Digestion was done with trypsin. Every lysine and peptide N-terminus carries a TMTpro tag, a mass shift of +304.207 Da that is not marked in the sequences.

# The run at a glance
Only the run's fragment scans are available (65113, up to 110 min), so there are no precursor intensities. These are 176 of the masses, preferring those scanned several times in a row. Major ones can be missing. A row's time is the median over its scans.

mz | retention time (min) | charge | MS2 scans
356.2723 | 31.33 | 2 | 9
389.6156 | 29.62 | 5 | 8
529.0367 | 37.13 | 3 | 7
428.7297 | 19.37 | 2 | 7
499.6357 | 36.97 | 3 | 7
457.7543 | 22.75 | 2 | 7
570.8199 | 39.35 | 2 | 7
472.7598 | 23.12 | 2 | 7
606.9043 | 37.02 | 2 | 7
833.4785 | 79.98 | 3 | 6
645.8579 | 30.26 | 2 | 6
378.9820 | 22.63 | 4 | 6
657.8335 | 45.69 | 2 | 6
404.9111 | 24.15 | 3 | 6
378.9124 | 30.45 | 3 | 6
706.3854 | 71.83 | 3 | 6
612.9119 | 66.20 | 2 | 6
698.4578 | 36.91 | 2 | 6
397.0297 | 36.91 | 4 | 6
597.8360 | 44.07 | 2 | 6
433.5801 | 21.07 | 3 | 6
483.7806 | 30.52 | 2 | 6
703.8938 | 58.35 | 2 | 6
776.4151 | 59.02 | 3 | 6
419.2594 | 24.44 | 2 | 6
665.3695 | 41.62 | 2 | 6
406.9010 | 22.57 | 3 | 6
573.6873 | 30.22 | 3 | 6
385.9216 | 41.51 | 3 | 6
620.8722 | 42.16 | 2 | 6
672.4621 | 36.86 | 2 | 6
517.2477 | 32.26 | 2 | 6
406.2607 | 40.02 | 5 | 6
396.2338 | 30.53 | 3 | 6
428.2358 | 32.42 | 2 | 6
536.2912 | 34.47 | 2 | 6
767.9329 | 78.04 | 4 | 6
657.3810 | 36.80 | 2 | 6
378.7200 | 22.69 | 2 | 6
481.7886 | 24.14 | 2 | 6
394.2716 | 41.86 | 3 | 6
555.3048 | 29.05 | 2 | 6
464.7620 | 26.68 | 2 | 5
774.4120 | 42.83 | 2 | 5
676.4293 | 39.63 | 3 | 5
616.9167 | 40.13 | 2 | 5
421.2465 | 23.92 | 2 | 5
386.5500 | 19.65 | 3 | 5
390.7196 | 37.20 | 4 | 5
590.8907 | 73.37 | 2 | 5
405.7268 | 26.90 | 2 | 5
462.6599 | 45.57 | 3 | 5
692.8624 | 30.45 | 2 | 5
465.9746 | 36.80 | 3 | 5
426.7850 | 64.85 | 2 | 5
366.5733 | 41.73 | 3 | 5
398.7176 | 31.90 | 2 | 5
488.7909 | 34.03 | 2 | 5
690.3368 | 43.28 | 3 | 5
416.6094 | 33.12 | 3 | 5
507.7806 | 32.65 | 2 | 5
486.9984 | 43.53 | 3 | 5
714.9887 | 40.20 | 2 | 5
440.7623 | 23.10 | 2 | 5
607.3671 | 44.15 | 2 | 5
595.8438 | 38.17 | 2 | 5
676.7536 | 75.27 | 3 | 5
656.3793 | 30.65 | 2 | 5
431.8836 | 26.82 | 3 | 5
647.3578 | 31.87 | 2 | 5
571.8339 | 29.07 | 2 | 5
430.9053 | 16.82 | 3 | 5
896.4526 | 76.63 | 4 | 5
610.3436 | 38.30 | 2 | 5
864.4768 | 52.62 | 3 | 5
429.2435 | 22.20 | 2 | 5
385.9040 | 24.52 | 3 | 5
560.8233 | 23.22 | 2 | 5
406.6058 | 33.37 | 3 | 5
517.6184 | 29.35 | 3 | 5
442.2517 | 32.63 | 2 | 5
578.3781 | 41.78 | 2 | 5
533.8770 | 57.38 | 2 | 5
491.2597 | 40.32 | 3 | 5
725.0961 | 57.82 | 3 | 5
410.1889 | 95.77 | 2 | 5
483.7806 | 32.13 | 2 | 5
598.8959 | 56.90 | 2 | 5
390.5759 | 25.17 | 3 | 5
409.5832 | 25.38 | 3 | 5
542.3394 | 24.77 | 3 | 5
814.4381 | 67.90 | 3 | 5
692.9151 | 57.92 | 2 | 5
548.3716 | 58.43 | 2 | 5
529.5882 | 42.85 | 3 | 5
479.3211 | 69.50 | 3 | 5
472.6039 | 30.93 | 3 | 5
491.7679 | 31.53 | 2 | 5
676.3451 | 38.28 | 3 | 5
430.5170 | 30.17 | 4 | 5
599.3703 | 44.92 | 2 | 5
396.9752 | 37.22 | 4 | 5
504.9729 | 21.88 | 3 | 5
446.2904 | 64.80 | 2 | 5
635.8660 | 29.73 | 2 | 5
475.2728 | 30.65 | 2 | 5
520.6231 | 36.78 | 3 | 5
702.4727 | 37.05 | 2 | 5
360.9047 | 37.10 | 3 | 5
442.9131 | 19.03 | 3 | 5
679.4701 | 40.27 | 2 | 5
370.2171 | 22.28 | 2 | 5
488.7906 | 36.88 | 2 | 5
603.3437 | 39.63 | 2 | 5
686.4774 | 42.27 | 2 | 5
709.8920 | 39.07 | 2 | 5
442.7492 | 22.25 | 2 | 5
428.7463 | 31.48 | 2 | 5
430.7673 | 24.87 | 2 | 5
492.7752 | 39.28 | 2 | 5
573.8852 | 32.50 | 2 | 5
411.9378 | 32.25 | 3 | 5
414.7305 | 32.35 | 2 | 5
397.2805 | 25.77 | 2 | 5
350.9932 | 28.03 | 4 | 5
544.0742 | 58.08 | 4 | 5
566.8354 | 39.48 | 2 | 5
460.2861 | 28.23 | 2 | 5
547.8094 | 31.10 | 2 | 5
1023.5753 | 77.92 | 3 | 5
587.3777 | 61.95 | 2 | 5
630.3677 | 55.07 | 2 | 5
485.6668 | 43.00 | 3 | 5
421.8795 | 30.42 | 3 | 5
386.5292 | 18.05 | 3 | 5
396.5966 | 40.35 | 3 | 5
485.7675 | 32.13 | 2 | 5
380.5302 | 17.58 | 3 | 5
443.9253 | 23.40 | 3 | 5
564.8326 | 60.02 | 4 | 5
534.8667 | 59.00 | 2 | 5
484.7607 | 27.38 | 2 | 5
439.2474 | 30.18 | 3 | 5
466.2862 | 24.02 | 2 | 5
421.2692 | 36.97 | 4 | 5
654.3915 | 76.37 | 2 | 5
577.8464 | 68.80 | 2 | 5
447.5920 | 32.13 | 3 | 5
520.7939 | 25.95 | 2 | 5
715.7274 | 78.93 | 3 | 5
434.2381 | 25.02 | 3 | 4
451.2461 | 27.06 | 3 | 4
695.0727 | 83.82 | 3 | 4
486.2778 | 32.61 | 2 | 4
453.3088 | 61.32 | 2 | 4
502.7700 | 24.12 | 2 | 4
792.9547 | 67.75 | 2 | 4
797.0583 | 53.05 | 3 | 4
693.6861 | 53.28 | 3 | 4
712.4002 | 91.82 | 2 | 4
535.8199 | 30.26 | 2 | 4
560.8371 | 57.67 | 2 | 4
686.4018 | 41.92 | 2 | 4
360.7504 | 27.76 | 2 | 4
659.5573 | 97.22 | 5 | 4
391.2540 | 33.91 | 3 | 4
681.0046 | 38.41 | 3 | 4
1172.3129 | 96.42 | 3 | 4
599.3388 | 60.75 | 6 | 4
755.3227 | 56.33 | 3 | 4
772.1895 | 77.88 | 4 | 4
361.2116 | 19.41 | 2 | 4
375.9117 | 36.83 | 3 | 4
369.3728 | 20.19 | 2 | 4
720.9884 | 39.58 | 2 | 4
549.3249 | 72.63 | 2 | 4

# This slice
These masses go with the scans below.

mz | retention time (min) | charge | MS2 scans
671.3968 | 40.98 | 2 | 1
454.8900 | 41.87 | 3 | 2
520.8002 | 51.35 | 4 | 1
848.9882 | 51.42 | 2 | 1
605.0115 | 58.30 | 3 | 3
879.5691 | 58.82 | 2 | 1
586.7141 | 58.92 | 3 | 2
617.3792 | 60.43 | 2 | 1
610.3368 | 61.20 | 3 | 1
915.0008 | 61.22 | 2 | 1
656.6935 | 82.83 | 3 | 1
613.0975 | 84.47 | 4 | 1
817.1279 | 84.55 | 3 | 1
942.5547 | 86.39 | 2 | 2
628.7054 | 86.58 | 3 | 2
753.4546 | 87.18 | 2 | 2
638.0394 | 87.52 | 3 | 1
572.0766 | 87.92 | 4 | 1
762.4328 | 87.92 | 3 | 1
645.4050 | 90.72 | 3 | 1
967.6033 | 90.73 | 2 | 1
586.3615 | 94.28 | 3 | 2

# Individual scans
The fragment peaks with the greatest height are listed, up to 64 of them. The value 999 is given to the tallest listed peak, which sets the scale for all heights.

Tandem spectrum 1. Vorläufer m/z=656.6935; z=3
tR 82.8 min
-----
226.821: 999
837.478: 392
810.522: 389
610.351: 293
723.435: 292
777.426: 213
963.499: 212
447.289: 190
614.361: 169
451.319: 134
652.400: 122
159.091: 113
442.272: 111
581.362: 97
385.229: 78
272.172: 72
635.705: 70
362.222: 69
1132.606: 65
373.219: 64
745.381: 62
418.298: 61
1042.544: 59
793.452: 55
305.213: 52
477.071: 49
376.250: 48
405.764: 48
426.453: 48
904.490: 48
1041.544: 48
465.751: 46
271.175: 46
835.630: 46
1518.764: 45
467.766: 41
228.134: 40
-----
Explained peaks: imm. W (159.091); int LN (228.134); y(2) (272.172); intact tag (305.213); y(3) (373.219); b(1) (376.250); b(2) (447.289); b(3) (610.351); y(6) (614.361); b(4) (723.435); y(7) (777.426); b(5) (837.478); y(8) (963.499)
Shortlist:
1. AAYLNPAWYGAITPR, probability 99%

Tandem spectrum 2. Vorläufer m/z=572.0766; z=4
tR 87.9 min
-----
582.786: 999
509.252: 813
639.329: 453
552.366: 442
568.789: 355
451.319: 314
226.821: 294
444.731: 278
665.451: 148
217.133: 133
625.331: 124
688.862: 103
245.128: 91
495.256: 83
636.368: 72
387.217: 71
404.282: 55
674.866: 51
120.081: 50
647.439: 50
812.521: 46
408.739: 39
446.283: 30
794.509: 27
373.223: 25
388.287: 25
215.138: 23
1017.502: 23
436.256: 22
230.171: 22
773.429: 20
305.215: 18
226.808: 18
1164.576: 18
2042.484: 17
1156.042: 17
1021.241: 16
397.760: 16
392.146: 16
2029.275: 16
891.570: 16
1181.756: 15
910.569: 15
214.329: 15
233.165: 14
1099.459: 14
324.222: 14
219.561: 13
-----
Explained peaks: imm. F (120.081); int LT (215.138); int PF-CO (217.133); int PF (245.128); intact tag (305.215); y(3)-H2O(2+) (324.222); b(4)(2+) (387.217); int DEF (392.146); y(4)-H2O(2+) (397.760); b(1) (436.256); b(5)(2+) (444.731); y(5)-H2O(2+) (446.283); y(1) (451.319); b(6)(2+) (509.252); y(2) (552.366); b(7)(2+) (582.786); b(3) (636.368); b(8)(2+) (639.329); y(3)-H2O (647.439); y(3) (665.451); b(9)(2+) (688.862); b(4) (773.429); y(4)-H2O (794.509); y(4) (812.521); b(6) (1017.502); b(7) (1164.576)
Shortlist:
1. MVTHDEFLVPFLTK, probability 99%

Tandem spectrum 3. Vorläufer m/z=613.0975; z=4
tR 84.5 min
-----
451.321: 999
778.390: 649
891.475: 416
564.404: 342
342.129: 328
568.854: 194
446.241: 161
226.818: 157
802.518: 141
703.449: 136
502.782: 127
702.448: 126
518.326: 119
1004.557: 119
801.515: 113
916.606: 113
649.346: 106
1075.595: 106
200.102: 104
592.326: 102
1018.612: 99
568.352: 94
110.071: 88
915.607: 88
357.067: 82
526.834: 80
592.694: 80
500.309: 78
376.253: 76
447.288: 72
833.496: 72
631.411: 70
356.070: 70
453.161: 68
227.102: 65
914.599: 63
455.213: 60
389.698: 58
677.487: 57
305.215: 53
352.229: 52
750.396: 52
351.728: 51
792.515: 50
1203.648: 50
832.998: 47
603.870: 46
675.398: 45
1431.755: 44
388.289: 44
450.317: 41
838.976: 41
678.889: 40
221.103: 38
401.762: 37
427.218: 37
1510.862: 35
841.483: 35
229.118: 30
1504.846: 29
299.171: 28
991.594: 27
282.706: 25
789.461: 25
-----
Explained peaks: int AQ (200.102); int EP (227.102); int VE (229.118); y(2)(2+) (282.706); int AQV (299.171); intact tag (305.215); int PED (342.129); b(1) (376.253); y(1) (451.321); int VEPE (455.213); y(2) (564.404); b(3) (592.326); b(4) (649.346); y(3) (677.487); y(9)-H2O(2+) (678.889); a(5) (750.396); b(5) (778.390); y(4) (792.515); b(6) (891.475); b(7) (1004.557); y(6) (1018.612); b(8) (1075.595); b(9) (1203.648); b(11) (1431.755)
Shortlist:
1. ASEGELLAQVEPEDLIK, probability 99%

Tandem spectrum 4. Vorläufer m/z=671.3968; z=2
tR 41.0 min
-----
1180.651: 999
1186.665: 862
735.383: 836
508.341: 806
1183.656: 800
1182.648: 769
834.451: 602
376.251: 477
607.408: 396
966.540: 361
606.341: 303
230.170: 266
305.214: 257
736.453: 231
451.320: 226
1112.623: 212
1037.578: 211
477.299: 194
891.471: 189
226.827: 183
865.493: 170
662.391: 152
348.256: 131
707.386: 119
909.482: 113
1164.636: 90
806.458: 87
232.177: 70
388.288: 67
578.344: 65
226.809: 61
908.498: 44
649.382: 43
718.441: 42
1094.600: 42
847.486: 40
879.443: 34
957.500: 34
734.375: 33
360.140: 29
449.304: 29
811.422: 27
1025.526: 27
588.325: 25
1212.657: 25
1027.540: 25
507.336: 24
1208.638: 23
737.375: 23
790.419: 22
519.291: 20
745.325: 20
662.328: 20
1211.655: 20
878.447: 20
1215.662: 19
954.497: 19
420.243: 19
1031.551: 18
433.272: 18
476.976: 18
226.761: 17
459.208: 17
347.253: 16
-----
Explained peaks: intact tag (305.214); a(1) (348.256); int TEE (360.140); b(1) (376.251); a(2) (449.304); y(1) (451.320); int TEEV (459.208); b(2) (477.299); y(2) (508.341); a(3) (578.344); b(3)-H2O (588.325); b(3) (606.341); y(3) (607.408); precursor-H2O(2+) (662.391); a(4) (707.386); y(4)-H2O (718.441); b(4) (735.383); y(4) (736.453); a(5) (806.458); b(5) (834.451); y(5)-H2O (847.486); y(5) (865.493); b(6) (891.471); y(6) (966.540)
Shortlist:
1. ATEEVGK, probability 99%

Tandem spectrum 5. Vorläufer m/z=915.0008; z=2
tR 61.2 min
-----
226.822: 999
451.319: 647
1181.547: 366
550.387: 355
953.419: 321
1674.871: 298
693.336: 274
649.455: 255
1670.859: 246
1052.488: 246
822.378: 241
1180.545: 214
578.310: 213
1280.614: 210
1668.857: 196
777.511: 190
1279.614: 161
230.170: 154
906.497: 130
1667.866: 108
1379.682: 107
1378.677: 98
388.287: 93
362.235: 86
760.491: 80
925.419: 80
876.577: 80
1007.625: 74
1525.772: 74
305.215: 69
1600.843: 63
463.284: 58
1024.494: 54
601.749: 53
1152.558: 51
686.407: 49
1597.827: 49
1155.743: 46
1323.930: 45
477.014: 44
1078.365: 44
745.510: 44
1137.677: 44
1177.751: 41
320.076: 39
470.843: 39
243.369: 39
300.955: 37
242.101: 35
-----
Explained peaks: intact tag (305.215); b(1) (362.235); y(1) (451.319); b(2) (463.284); y(2) (550.387); b(3) (578.310); y(3) (649.455); b(4) (693.336); y(4)-NH3 (760.491); y(4) (777.511); b(5) (822.378); y(5) (876.577); a(6) (925.419); b(6) (953.419); y(6) (1007.625); a(7) (1024.494); b(7) (1052.488); a(8) (1152.558); b(8) (1180.545); b(9) (1279.614); b(9) isotope (1280.614); b(10) (1378.677); b(10) isotope (1379.682)
Shortlist:
1. GTDDEMVQVVK, probability 99%

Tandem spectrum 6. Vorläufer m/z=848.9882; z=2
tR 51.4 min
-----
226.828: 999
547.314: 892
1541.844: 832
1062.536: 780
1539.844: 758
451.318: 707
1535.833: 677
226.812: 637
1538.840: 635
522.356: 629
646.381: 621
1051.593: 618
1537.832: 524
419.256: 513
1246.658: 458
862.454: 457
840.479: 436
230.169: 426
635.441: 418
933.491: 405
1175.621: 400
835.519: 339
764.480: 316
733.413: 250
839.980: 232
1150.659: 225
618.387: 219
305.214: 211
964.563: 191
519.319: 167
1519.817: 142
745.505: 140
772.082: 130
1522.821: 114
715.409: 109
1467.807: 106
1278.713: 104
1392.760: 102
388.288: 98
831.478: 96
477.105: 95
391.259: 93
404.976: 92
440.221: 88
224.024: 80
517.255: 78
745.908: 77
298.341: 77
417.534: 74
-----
Explained peaks: intact tag (305.214); a(1) (391.259); b(1) (419.256); y(1) (451.318); a(2) (519.319); y(2) (522.356); b(2) (547.314); a(3) (618.387); y(3) (635.441); b(3) (646.381); b(4)-H2O (715.409); b(4) (733.413); y(4) (764.480); y(5) (835.519); precursor-H2O(2+) (839.980); precursor-NH3(2+) (840.479); b(5) (862.454); b(6) (933.491); y(6) (964.563); y(7) (1051.593); b(7) (1062.536); y(8) (1150.659); b(8) (1175.621); b(9) (1246.658); y(9) (1278.713)
Shortlist:
1. NQVSEAELAK, probability 99%

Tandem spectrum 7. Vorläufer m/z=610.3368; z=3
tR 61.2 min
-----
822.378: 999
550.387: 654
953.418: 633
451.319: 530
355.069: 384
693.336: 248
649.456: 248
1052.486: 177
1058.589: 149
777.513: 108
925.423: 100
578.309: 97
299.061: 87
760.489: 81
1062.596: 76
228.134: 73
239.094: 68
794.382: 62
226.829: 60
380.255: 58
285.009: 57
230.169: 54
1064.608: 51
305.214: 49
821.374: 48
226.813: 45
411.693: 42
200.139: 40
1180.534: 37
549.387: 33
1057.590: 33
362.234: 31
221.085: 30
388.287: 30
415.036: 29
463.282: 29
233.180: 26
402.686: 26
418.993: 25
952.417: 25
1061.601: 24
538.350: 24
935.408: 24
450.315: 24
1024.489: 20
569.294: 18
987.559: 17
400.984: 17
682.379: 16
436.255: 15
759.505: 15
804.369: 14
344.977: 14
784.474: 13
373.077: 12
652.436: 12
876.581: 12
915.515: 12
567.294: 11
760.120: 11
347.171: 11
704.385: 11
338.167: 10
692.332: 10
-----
Same neutral mass as scan 5, at another charge and at about the same time. Recurring here: that scan's b(6), b(7), b(8), y(1), y(2), y(3), y(4) and y(5).
Explained peaks: int VQ-CO (200.139); int VQ (228.134); intact tag (305.214); b(1) (362.234); y(1) (451.319); b(2) (463.282); y(2) (550.387); b(3) (578.309); y(3) (649.456); b(4) (693.336); y(4)-H2O (759.505); y(4)-NH3 (760.489); y(4) (777.513); a(5) (794.382); b(5)-H2O (804.369); b(5) (822.378); y(5) (876.581); a(6) (925.423); b(6)-H2O (935.408); b(6) (953.418); a(7) (1024.489); b(7) (1052.486); b(8) (1180.534)
Shortlist:
1. GTDDEMVQVVK, probability 99%

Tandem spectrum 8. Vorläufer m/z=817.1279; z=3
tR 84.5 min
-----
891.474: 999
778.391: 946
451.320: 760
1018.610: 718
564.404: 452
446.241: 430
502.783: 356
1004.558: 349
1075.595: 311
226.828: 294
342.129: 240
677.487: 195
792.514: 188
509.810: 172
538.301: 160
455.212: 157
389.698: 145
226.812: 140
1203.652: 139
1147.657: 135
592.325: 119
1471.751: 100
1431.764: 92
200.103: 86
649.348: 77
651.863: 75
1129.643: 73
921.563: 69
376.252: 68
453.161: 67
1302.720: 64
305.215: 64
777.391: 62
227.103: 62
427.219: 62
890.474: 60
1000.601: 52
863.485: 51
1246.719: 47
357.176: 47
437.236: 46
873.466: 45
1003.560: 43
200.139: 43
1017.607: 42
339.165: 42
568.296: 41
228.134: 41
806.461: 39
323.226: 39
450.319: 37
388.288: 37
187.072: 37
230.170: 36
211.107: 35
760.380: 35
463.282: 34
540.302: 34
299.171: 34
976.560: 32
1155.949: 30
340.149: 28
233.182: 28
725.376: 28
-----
The same neutral mass as scan 3, at another charge and at about the same time. Shared peaks include scan 3's b(8), b(9), b(11), y(1), y(2), y(3), y(4) and y(6).
Explained peaks: int EG (187.072); int AQ (200.103); int QV-CO (200.139); int EP (227.103); int QV (228.134); int AQV (299.171); intact tag (305.215); int QVE-H2O (339.165); int PED (342.129); int QVE (357.176); b(1) (376.252); y(1) (451.320); int VEPE (455.212); b(2) (463.282); y(6)(2+) (509.810); y(2) (564.404); int PEDLI (568.296); b(3) (592.325); b(4) (649.348); y(3) (677.487); b(5)-H2O (760.380); b(5) (778.391); y(4) (792.514); a(6) (863.485); b(6)-H2O (873.466); b(6) (891.474); y(5) (921.563); a(7) (976.560); y(6)-H2O (1000.601); b(7) (1004.558); y(6) (1018.610); b(8) (1075.595); y(7)-H2O (1129.643); y(7) (1147.657); b(9) (1203.652); y(8) (1246.719); b(10) (1302.720); b(11) (1431.764)
Shortlist:
1. ASEGELLAQVEPEDLIK, probability 99%

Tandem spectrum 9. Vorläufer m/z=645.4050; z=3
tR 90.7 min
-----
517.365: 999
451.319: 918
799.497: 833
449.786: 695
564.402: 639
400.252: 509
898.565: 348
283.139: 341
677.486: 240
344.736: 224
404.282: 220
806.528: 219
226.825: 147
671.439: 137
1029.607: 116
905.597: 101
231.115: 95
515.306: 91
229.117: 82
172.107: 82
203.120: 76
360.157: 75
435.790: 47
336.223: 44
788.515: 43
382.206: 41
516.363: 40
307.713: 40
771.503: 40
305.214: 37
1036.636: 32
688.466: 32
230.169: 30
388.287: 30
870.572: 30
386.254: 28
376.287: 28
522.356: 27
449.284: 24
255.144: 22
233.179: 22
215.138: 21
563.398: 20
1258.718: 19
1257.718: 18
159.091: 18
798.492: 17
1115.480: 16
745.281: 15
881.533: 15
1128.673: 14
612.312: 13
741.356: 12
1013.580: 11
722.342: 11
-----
Explained peaks: int VM-CO (203.120); int VE (229.117); int VM (231.115); int PGQ (283.139); intact tag (305.214); int MVE (360.157); a(1) (376.287); int PGQV (382.206); b(1) (404.282); y(1) (451.319); b(2) (517.365); y(2) (564.402); int PGQVMV (612.312); b(4) (671.439); y(3) (677.486); a(5) (771.503); y(4)-H2O (788.515); b(5) (799.497); y(4) (806.528); a(6) (870.572); b(6)-NH3 (881.533); b(6) (898.565); y(5) (905.597); b(7) (1029.607); y(6) (1036.636); b(8) (1128.673); b(9) (1257.718); b(9) isotope (1258.718)
Shortlist:
1. VLPGQVMVELIK, probability 99%

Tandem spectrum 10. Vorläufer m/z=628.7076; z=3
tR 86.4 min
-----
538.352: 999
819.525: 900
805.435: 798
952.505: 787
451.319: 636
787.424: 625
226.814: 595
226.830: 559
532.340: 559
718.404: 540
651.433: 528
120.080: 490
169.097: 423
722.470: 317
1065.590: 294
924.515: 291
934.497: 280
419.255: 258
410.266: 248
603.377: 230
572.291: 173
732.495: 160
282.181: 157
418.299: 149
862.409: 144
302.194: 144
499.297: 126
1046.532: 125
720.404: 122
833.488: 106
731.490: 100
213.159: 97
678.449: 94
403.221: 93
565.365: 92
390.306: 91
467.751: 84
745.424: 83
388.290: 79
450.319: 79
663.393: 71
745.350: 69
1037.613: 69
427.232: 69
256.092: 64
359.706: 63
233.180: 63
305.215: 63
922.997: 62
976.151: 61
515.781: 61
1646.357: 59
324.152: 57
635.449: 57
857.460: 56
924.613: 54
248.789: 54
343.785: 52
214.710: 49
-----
Explained peaks: imm. F (120.080); int PA (169.097); int LPA (282.181); intact tag (305.215); y(5)(2+) (410.266); b(1) (419.255); y(1) (451.319); b(2) (532.340); y(2) (538.352); b(3) (603.377); y(3) (651.433); b(4) (718.404); y(4) (722.470); b(5)-H2O (787.424); b(5) (805.435); y(5) (819.525); a(6) (924.515); b(6)-H2O (934.497); b(6) (952.505); b(7) (1065.590)
Shortlist:
1. NIADSFLPALSK, probability 99%

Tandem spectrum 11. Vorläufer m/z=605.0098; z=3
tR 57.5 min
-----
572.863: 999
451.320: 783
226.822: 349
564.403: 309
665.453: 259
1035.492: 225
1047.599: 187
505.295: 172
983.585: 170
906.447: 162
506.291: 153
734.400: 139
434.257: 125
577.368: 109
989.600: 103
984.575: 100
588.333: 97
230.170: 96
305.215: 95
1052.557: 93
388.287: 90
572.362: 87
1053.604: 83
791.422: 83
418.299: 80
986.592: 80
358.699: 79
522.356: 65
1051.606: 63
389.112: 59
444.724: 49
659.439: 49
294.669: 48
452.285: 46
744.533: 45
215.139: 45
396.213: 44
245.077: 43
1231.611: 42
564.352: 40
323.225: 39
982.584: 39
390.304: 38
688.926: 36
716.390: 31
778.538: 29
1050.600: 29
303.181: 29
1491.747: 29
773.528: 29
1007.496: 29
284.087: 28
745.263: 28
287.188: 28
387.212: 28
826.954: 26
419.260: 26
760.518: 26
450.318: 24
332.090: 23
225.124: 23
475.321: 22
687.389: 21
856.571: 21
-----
Explained peaks: intact tag (305.215); b(1) (434.257); y(1) (451.320); b(2) (505.295); y(2) (564.403); b(3)-H2O (588.333); y(3) (665.453); b(4)-H2O (716.390); b(4) (734.400); y(4) (778.538); b(5) (791.422); b(6) (906.447); a(7) (1007.496); b(7) (1035.492); b(9)-H2O (1231.611)
Shortlist:
1. Q[Deamidated]ATQGDELTIK, probability 99%

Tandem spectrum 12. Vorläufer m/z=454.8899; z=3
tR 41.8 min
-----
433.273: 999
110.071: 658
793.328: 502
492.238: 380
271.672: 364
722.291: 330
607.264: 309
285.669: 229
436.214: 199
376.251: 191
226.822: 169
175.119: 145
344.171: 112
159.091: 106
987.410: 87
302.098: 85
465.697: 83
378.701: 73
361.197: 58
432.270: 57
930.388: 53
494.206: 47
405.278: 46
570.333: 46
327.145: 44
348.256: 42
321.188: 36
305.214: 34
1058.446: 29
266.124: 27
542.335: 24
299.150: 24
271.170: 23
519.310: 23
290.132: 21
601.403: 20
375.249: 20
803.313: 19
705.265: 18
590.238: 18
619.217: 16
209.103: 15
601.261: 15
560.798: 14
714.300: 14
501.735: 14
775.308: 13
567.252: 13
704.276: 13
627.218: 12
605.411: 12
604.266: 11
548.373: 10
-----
Explained peaks: imm. H (110.071); imm. W (159.091); y(1) (175.119); int HA (209.103); int GHA (266.124); b(3)(2+) (285.669); int ADD (302.098); intact tag (305.214); b(4)(2+) (321.188); y(2)-NH3 (344.171); a(1) (348.256); y(2) (361.197); b(1) (376.251); b(5)(2+) (378.701); a(2) (405.278); b(2) (433.273); b(6)(2+) (436.214); y(7)(2+) (465.697); y(3) (492.238); y(8)(2+) (494.206); b(7)(2+) (501.735); a(3) (542.335); b(3) (570.333); y(4)-NH3 (590.238); y(4) (607.264); y(5)-H2O (704.276); y(5)-NH3 (705.265); y(5) (722.291); y(6) (793.328); y(7) (930.388); y(8) (987.410)
Shortlist:
1. AGHADDMWR, probability 99%

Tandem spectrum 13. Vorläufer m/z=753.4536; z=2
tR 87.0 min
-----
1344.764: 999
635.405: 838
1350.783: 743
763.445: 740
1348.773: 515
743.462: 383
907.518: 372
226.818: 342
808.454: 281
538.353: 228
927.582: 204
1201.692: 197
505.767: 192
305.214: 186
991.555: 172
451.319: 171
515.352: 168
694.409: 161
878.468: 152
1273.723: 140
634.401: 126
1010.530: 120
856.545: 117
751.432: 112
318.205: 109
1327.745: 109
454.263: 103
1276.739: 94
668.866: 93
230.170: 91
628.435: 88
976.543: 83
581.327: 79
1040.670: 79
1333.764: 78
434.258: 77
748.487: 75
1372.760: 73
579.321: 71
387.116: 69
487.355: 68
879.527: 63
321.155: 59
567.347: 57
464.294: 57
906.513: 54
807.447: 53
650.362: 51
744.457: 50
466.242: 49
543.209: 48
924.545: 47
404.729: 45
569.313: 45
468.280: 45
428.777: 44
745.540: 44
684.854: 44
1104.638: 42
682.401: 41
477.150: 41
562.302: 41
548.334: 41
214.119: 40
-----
Explained peaks: intact tag (305.214); y(2)-NH3 (321.155); y(3) (466.242); a(2) (487.355); b(2) (515.352); y(4)-NH3 (562.302); y(4) (579.321); b(3) (628.435); y(5) (650.362); b(4) (743.462); y(6) (763.445); b(5) (856.545); y(7) (878.468); b(6) (927.582); y(8) (991.555); b(7) (1040.670); y(9) (1104.638)
Shortlist:
1. PILDIALQYR, probability 99%

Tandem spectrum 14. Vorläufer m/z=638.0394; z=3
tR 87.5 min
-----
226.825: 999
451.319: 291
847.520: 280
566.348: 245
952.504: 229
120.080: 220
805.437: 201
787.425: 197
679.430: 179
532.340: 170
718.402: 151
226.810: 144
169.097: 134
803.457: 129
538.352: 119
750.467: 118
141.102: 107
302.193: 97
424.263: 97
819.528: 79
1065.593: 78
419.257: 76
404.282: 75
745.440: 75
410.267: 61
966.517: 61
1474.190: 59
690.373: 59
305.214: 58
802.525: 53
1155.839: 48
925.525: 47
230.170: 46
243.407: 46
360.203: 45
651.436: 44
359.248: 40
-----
Relative to scan 10, the neutral mass is about 28.00 Da heavier. Shared peaks include scan 10's b(1), b(2), b(4), b(5), b(6), b(7) and y(1). Shifted by that mass, divided by the ion's charge: that scan's y(2) to 566.348, y(3) to 679.430, y(4) to 750.467, y(5) to 847.520, y(5)(2+) to 424.263.
Explained peaks: imm. F (120.080); int PA-CO (141.102); int PA (169.097); intact tag (305.214); b(1) (419.257); y(5)(2+) (424.263); y(1) (451.319); b(2) (532.340); y(2) (566.348); y(3) (679.430); b(4) (718.402); y(4) (750.467); b(5)-H2O (787.425); b(5) (805.437); y(5) (847.520); b(6) (952.504); b(7) (1065.593)
Shortlist:
1. NIADSFLPALS[Formyl]K, probability 90%

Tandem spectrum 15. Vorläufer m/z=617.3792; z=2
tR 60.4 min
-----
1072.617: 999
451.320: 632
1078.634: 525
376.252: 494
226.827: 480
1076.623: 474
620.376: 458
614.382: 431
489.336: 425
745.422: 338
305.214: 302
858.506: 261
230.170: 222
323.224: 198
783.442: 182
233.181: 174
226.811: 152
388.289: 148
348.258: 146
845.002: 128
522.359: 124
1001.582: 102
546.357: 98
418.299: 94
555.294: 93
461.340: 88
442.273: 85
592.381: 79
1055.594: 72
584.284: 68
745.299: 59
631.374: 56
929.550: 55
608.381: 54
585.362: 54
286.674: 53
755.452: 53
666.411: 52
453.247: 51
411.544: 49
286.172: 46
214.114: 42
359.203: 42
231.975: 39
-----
Explained peaks: nothing assigned
Shortlist: no confident match

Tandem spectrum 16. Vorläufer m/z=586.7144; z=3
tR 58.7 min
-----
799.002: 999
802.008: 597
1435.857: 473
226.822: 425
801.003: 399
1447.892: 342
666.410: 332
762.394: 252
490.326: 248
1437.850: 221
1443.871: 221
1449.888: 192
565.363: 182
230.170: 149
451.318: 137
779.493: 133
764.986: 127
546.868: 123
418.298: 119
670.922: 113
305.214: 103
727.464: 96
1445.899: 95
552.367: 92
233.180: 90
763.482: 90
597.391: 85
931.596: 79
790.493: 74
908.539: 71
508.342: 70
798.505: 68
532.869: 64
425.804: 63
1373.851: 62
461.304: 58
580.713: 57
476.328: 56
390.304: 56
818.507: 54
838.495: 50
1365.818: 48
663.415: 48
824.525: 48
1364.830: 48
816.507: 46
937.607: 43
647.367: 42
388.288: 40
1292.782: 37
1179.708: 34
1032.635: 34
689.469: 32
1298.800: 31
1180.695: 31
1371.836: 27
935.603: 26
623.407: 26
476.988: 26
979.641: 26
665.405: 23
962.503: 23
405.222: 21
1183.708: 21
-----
Explained peaks: intact tag (305.214); a(1) (390.304); b(1) (418.298); b(2)(2+) (425.804); y(1) (451.318); b(3)(2+) (490.326); y(2) (508.342); b(4)(2+) (546.868); y(3) (565.363); precursor-H2O(3+) (580.713); b(5)(2+) (597.391); y(4) (666.410); y(7)(2+) (670.922); y(5) (779.493); y(6) (908.539); b(3) (979.641)
Shortlist:
1. LKEITGGK, probability 99%

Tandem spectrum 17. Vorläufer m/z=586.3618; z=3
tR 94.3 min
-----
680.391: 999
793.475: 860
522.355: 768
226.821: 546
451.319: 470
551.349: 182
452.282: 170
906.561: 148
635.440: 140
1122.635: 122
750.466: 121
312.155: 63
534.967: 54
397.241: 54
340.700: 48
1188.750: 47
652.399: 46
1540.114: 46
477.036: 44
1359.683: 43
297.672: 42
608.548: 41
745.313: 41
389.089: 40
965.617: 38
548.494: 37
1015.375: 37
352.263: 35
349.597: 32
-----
Explained peaks: y(1) (451.319); b(1) (452.282); y(2) (522.355); b(2) (551.349); y(3) (635.440); a(3) (652.399); b(3) (680.391); y(4) (750.466); b(4) (793.475); b(5) (906.561); b(7) (1122.635)
Shortlist:
1. FVELLTDLAK, probability 99%

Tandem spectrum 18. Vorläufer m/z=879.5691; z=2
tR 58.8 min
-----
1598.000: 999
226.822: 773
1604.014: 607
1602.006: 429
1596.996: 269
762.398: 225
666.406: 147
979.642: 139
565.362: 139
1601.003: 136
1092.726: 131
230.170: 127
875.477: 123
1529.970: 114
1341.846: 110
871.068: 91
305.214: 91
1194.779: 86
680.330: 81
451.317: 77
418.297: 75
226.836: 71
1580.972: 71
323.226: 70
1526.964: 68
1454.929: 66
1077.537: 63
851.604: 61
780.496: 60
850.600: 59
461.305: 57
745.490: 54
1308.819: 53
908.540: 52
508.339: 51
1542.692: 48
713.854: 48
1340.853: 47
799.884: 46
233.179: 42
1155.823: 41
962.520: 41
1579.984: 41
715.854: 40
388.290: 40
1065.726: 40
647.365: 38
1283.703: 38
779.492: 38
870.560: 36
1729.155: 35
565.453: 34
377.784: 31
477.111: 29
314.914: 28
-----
The same neutral mass as scan 16, in a different charge state and at about the same time. The peaks in common include scan 16's b(1), b(3), y(1), y(2), y(3), y(4), y(5) and y(6).
Explained peaks: intact tag (305.214); b(1) (418.297); y(1) (451.317); y(2) (508.339); y(3) (565.362); y(4) (666.406); y(5) (779.492); b(2) (850.600); b(2) isotope (851.604); precursor-H2O(2+) (870.560); y(6) (908.540); b(3) (979.642); b(4) (1092.726)
Shortlist:
1. LKEITGGK, probability 99%

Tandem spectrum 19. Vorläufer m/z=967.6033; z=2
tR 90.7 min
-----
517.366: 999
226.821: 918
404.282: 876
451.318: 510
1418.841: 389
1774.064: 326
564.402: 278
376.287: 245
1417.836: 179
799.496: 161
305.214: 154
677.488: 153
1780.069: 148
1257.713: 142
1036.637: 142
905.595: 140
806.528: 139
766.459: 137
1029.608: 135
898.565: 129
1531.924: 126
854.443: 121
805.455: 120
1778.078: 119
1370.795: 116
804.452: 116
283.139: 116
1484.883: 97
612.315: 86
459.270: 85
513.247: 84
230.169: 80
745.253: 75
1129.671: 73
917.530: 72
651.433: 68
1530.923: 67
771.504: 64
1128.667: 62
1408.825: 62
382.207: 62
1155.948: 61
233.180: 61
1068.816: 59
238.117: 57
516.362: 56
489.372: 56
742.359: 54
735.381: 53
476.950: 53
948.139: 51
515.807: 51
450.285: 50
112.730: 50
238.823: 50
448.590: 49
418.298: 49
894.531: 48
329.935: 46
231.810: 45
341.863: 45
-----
Same neutral mass as scan 9, at another charge and at about the same time. Shared peaks include scan 9's b(8), b(9), y(1), y(2), y(3), y(4), y(5) and y(6).
Explained peaks: int PGQ (283.139); intact tag (305.214); a(1) (376.287); int PGQV (382.207); b(1) (404.282); y(1) (451.318); a(2) (489.372); int PGQVM (513.247); b(2) (517.366); y(2) (564.402); int PGQVMV (612.315); y(3) (677.488); a(5) (771.504); b(5) (799.496); y(4) (806.528); b(6) (898.565); y(5) (905.595); b(7) (1029.608); y(6) (1036.637); b(8) (1128.667); b(8) isotope (1129.671); b(9) (1257.713); b(10) (1370.795); y(10) (1417.836); y(11) (1530.923)
Shortlist:
1. VLPGQVMVELIK, probability 99%

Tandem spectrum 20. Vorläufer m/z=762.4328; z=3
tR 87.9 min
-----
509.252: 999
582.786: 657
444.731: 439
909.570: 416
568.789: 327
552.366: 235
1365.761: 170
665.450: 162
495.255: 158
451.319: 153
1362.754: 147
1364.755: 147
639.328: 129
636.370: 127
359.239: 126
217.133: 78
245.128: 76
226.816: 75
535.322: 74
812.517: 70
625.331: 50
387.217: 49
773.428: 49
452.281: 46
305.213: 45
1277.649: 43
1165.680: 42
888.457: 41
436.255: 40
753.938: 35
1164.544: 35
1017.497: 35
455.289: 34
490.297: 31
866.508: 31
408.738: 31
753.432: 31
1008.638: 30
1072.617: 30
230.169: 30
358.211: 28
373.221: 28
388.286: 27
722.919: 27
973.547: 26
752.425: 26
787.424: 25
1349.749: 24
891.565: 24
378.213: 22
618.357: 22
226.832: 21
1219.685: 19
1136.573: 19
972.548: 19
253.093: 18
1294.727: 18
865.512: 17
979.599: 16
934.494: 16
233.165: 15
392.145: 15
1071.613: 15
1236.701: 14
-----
Same neutral mass as scan 2, in a different charge state and at about the same time. Shared peaks include scan 2's b(6), b(6)(2+), b(7)(2+), b(8)(2+), y(1), y(2), y(3) and y(4).
Explained peaks: int PF-CO (217.133); int PF (245.128); int HD (253.093); intact tag (305.213); int PFL (358.211); b(4)-H2O(2+) (378.213); b(4)(2+) (387.217); int DEF (392.145); b(1) (436.255); b(5)(2+) (444.731); y(1) (451.319); y(5)(2+) (455.289); b(6)(2+) (509.252); b(2) (535.322); y(2) (552.366); b(7)(2+) (582.786); b(3)-H2O (618.357); b(3) (636.370); b(8)(2+) (639.328); y(3) (665.450); b(4) (773.428); y(4) (812.517); b(5) (888.457); y(5)-H2O (891.565); y(5) (909.570); y(6) (1008.638); b(6) (1017.497); b(8) (1277.649)
Shortlist:
1. MVTHDEFLVPFLTK, probability 99%
Apparently also in the isolation window: FVNSILADAIR (2+), giving y(3) (359.239); b(4) (752.425); b(5) (865.512); y(9) (972.548); y(10) (1071.613)

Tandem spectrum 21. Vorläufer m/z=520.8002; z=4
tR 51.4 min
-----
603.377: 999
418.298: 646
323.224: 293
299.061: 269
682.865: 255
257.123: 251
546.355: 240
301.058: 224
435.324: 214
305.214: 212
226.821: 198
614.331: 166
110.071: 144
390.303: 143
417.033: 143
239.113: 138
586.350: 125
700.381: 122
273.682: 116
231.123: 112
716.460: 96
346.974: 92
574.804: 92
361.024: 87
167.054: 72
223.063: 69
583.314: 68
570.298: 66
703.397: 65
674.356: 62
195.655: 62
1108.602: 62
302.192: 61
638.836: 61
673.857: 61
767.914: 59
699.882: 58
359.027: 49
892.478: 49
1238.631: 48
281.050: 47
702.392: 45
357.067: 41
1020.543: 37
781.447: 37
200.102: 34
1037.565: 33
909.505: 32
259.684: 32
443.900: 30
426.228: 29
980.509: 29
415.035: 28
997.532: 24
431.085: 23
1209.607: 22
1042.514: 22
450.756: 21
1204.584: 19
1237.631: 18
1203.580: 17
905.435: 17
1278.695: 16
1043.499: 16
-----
Explained peaks: imm. H (110.071); int AQ (200.102); y(2)-H2O (239.113); y(2) (257.123); intact tag (305.214); a(1) (390.303); b(1) (418.298); b(2) (546.355); y(7)-NH3(2+) (574.804); y(7)(2+) (583.314); b(3)-NH3 (586.350); b(3) (603.377); y(8)-NH3(2+) (638.836); y(9)-H2O(2+) (673.857); y(9)-NH3(2+) (674.356); y(9)(2+) (682.865); b(4) (716.460); y(11)(2+) (767.914); int NSFK (781.447); y(6)-NH3 (1020.543); y(6) (1037.565)
Shortlist:
1. LQGIAQQNSFKHT, probability 99%

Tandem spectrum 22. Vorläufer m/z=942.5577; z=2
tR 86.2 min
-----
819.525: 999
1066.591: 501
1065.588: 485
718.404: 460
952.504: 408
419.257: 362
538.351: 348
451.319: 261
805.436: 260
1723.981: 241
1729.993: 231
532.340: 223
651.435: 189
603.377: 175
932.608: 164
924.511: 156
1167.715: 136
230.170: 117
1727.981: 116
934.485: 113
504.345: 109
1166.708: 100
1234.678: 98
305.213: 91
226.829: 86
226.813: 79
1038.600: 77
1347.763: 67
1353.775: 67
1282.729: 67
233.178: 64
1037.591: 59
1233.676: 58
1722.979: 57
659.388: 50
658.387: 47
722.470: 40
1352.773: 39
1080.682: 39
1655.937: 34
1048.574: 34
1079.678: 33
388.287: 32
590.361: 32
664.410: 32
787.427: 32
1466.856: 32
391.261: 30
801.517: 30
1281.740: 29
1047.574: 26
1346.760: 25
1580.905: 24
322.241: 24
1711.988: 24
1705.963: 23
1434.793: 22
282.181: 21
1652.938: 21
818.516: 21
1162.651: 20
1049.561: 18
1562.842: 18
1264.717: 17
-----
Same neutral mass as scan 10, at another charge and at about the same time. Shared peaks include scan 10's b(5), b(6), b(7), y(1), y(2), y(3), y(4) and y(5).
Explained peaks: int LPA (282.181); intact tag (305.213); a(1) (391.261); b(1) (419.257); y(1) (451.319); a(2) (504.345); b(2) (532.340); y(2) (538.351); b(3) (603.377); y(3) (651.435); b(4) (718.404); y(4) (722.470); b(5)-H2O (787.427); y(5)-H2O (801.517); b(5) (805.436); y(5) (819.525); a(6) (924.511); y(6) (932.608); b(6)-H2O (934.485); b(6) (952.504); a(7) (1037.591); a(7) isotope (1038.600); b(7)-H2O (1047.574); b(7)-H2O isotope (1048.574); b(7) (1065.588); b(7) isotope (1066.591); y(7) (1079.678); y(7) isotope (1080.682); b(8) (1162.651); y(8) (1166.708); y(8) isotope (1167.715); b(9) (1233.676); y(9)-NH3 (1264.717); y(9) (1281.740); b(10) (1346.760); y(10) (1352.773)
Shortlist:
1. NIADSFLPALSK, probability 99%

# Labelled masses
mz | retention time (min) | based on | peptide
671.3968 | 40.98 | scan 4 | ATEEVGK
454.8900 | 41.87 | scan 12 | AGHADDMWR
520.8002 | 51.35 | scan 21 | LQGIAQQNSFKHT
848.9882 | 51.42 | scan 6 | NQVSEAELAK
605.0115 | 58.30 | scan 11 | Q[Deamidated]ATQGDELTIK
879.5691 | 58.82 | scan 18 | LKEITGGK
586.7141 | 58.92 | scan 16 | LKEITGGK
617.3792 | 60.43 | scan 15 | unlabelled
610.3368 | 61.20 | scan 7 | GTDDEMVQVVK
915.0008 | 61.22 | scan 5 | GTDDEMVQVVK
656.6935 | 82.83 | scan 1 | AAYLNPAWYGAITPR
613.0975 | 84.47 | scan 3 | ASEGELLAQVEPEDLIK
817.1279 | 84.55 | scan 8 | ASEGELLAQVEPEDLIK
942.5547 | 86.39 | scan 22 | NIADSFLPALSK
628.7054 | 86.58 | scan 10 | NIADSFLPALSK
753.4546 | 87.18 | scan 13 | PILDIALQYR
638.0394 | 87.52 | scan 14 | NIADSFLPALS[Formyl]K
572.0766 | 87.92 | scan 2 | MVTHDEFLVPFLTK
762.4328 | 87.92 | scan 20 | MVTHDEFLVPFLTK
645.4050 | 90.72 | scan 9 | VLPGQVMVELIK
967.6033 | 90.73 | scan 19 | VLPGQVMVELIK
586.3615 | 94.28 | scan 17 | FVELLTDLAK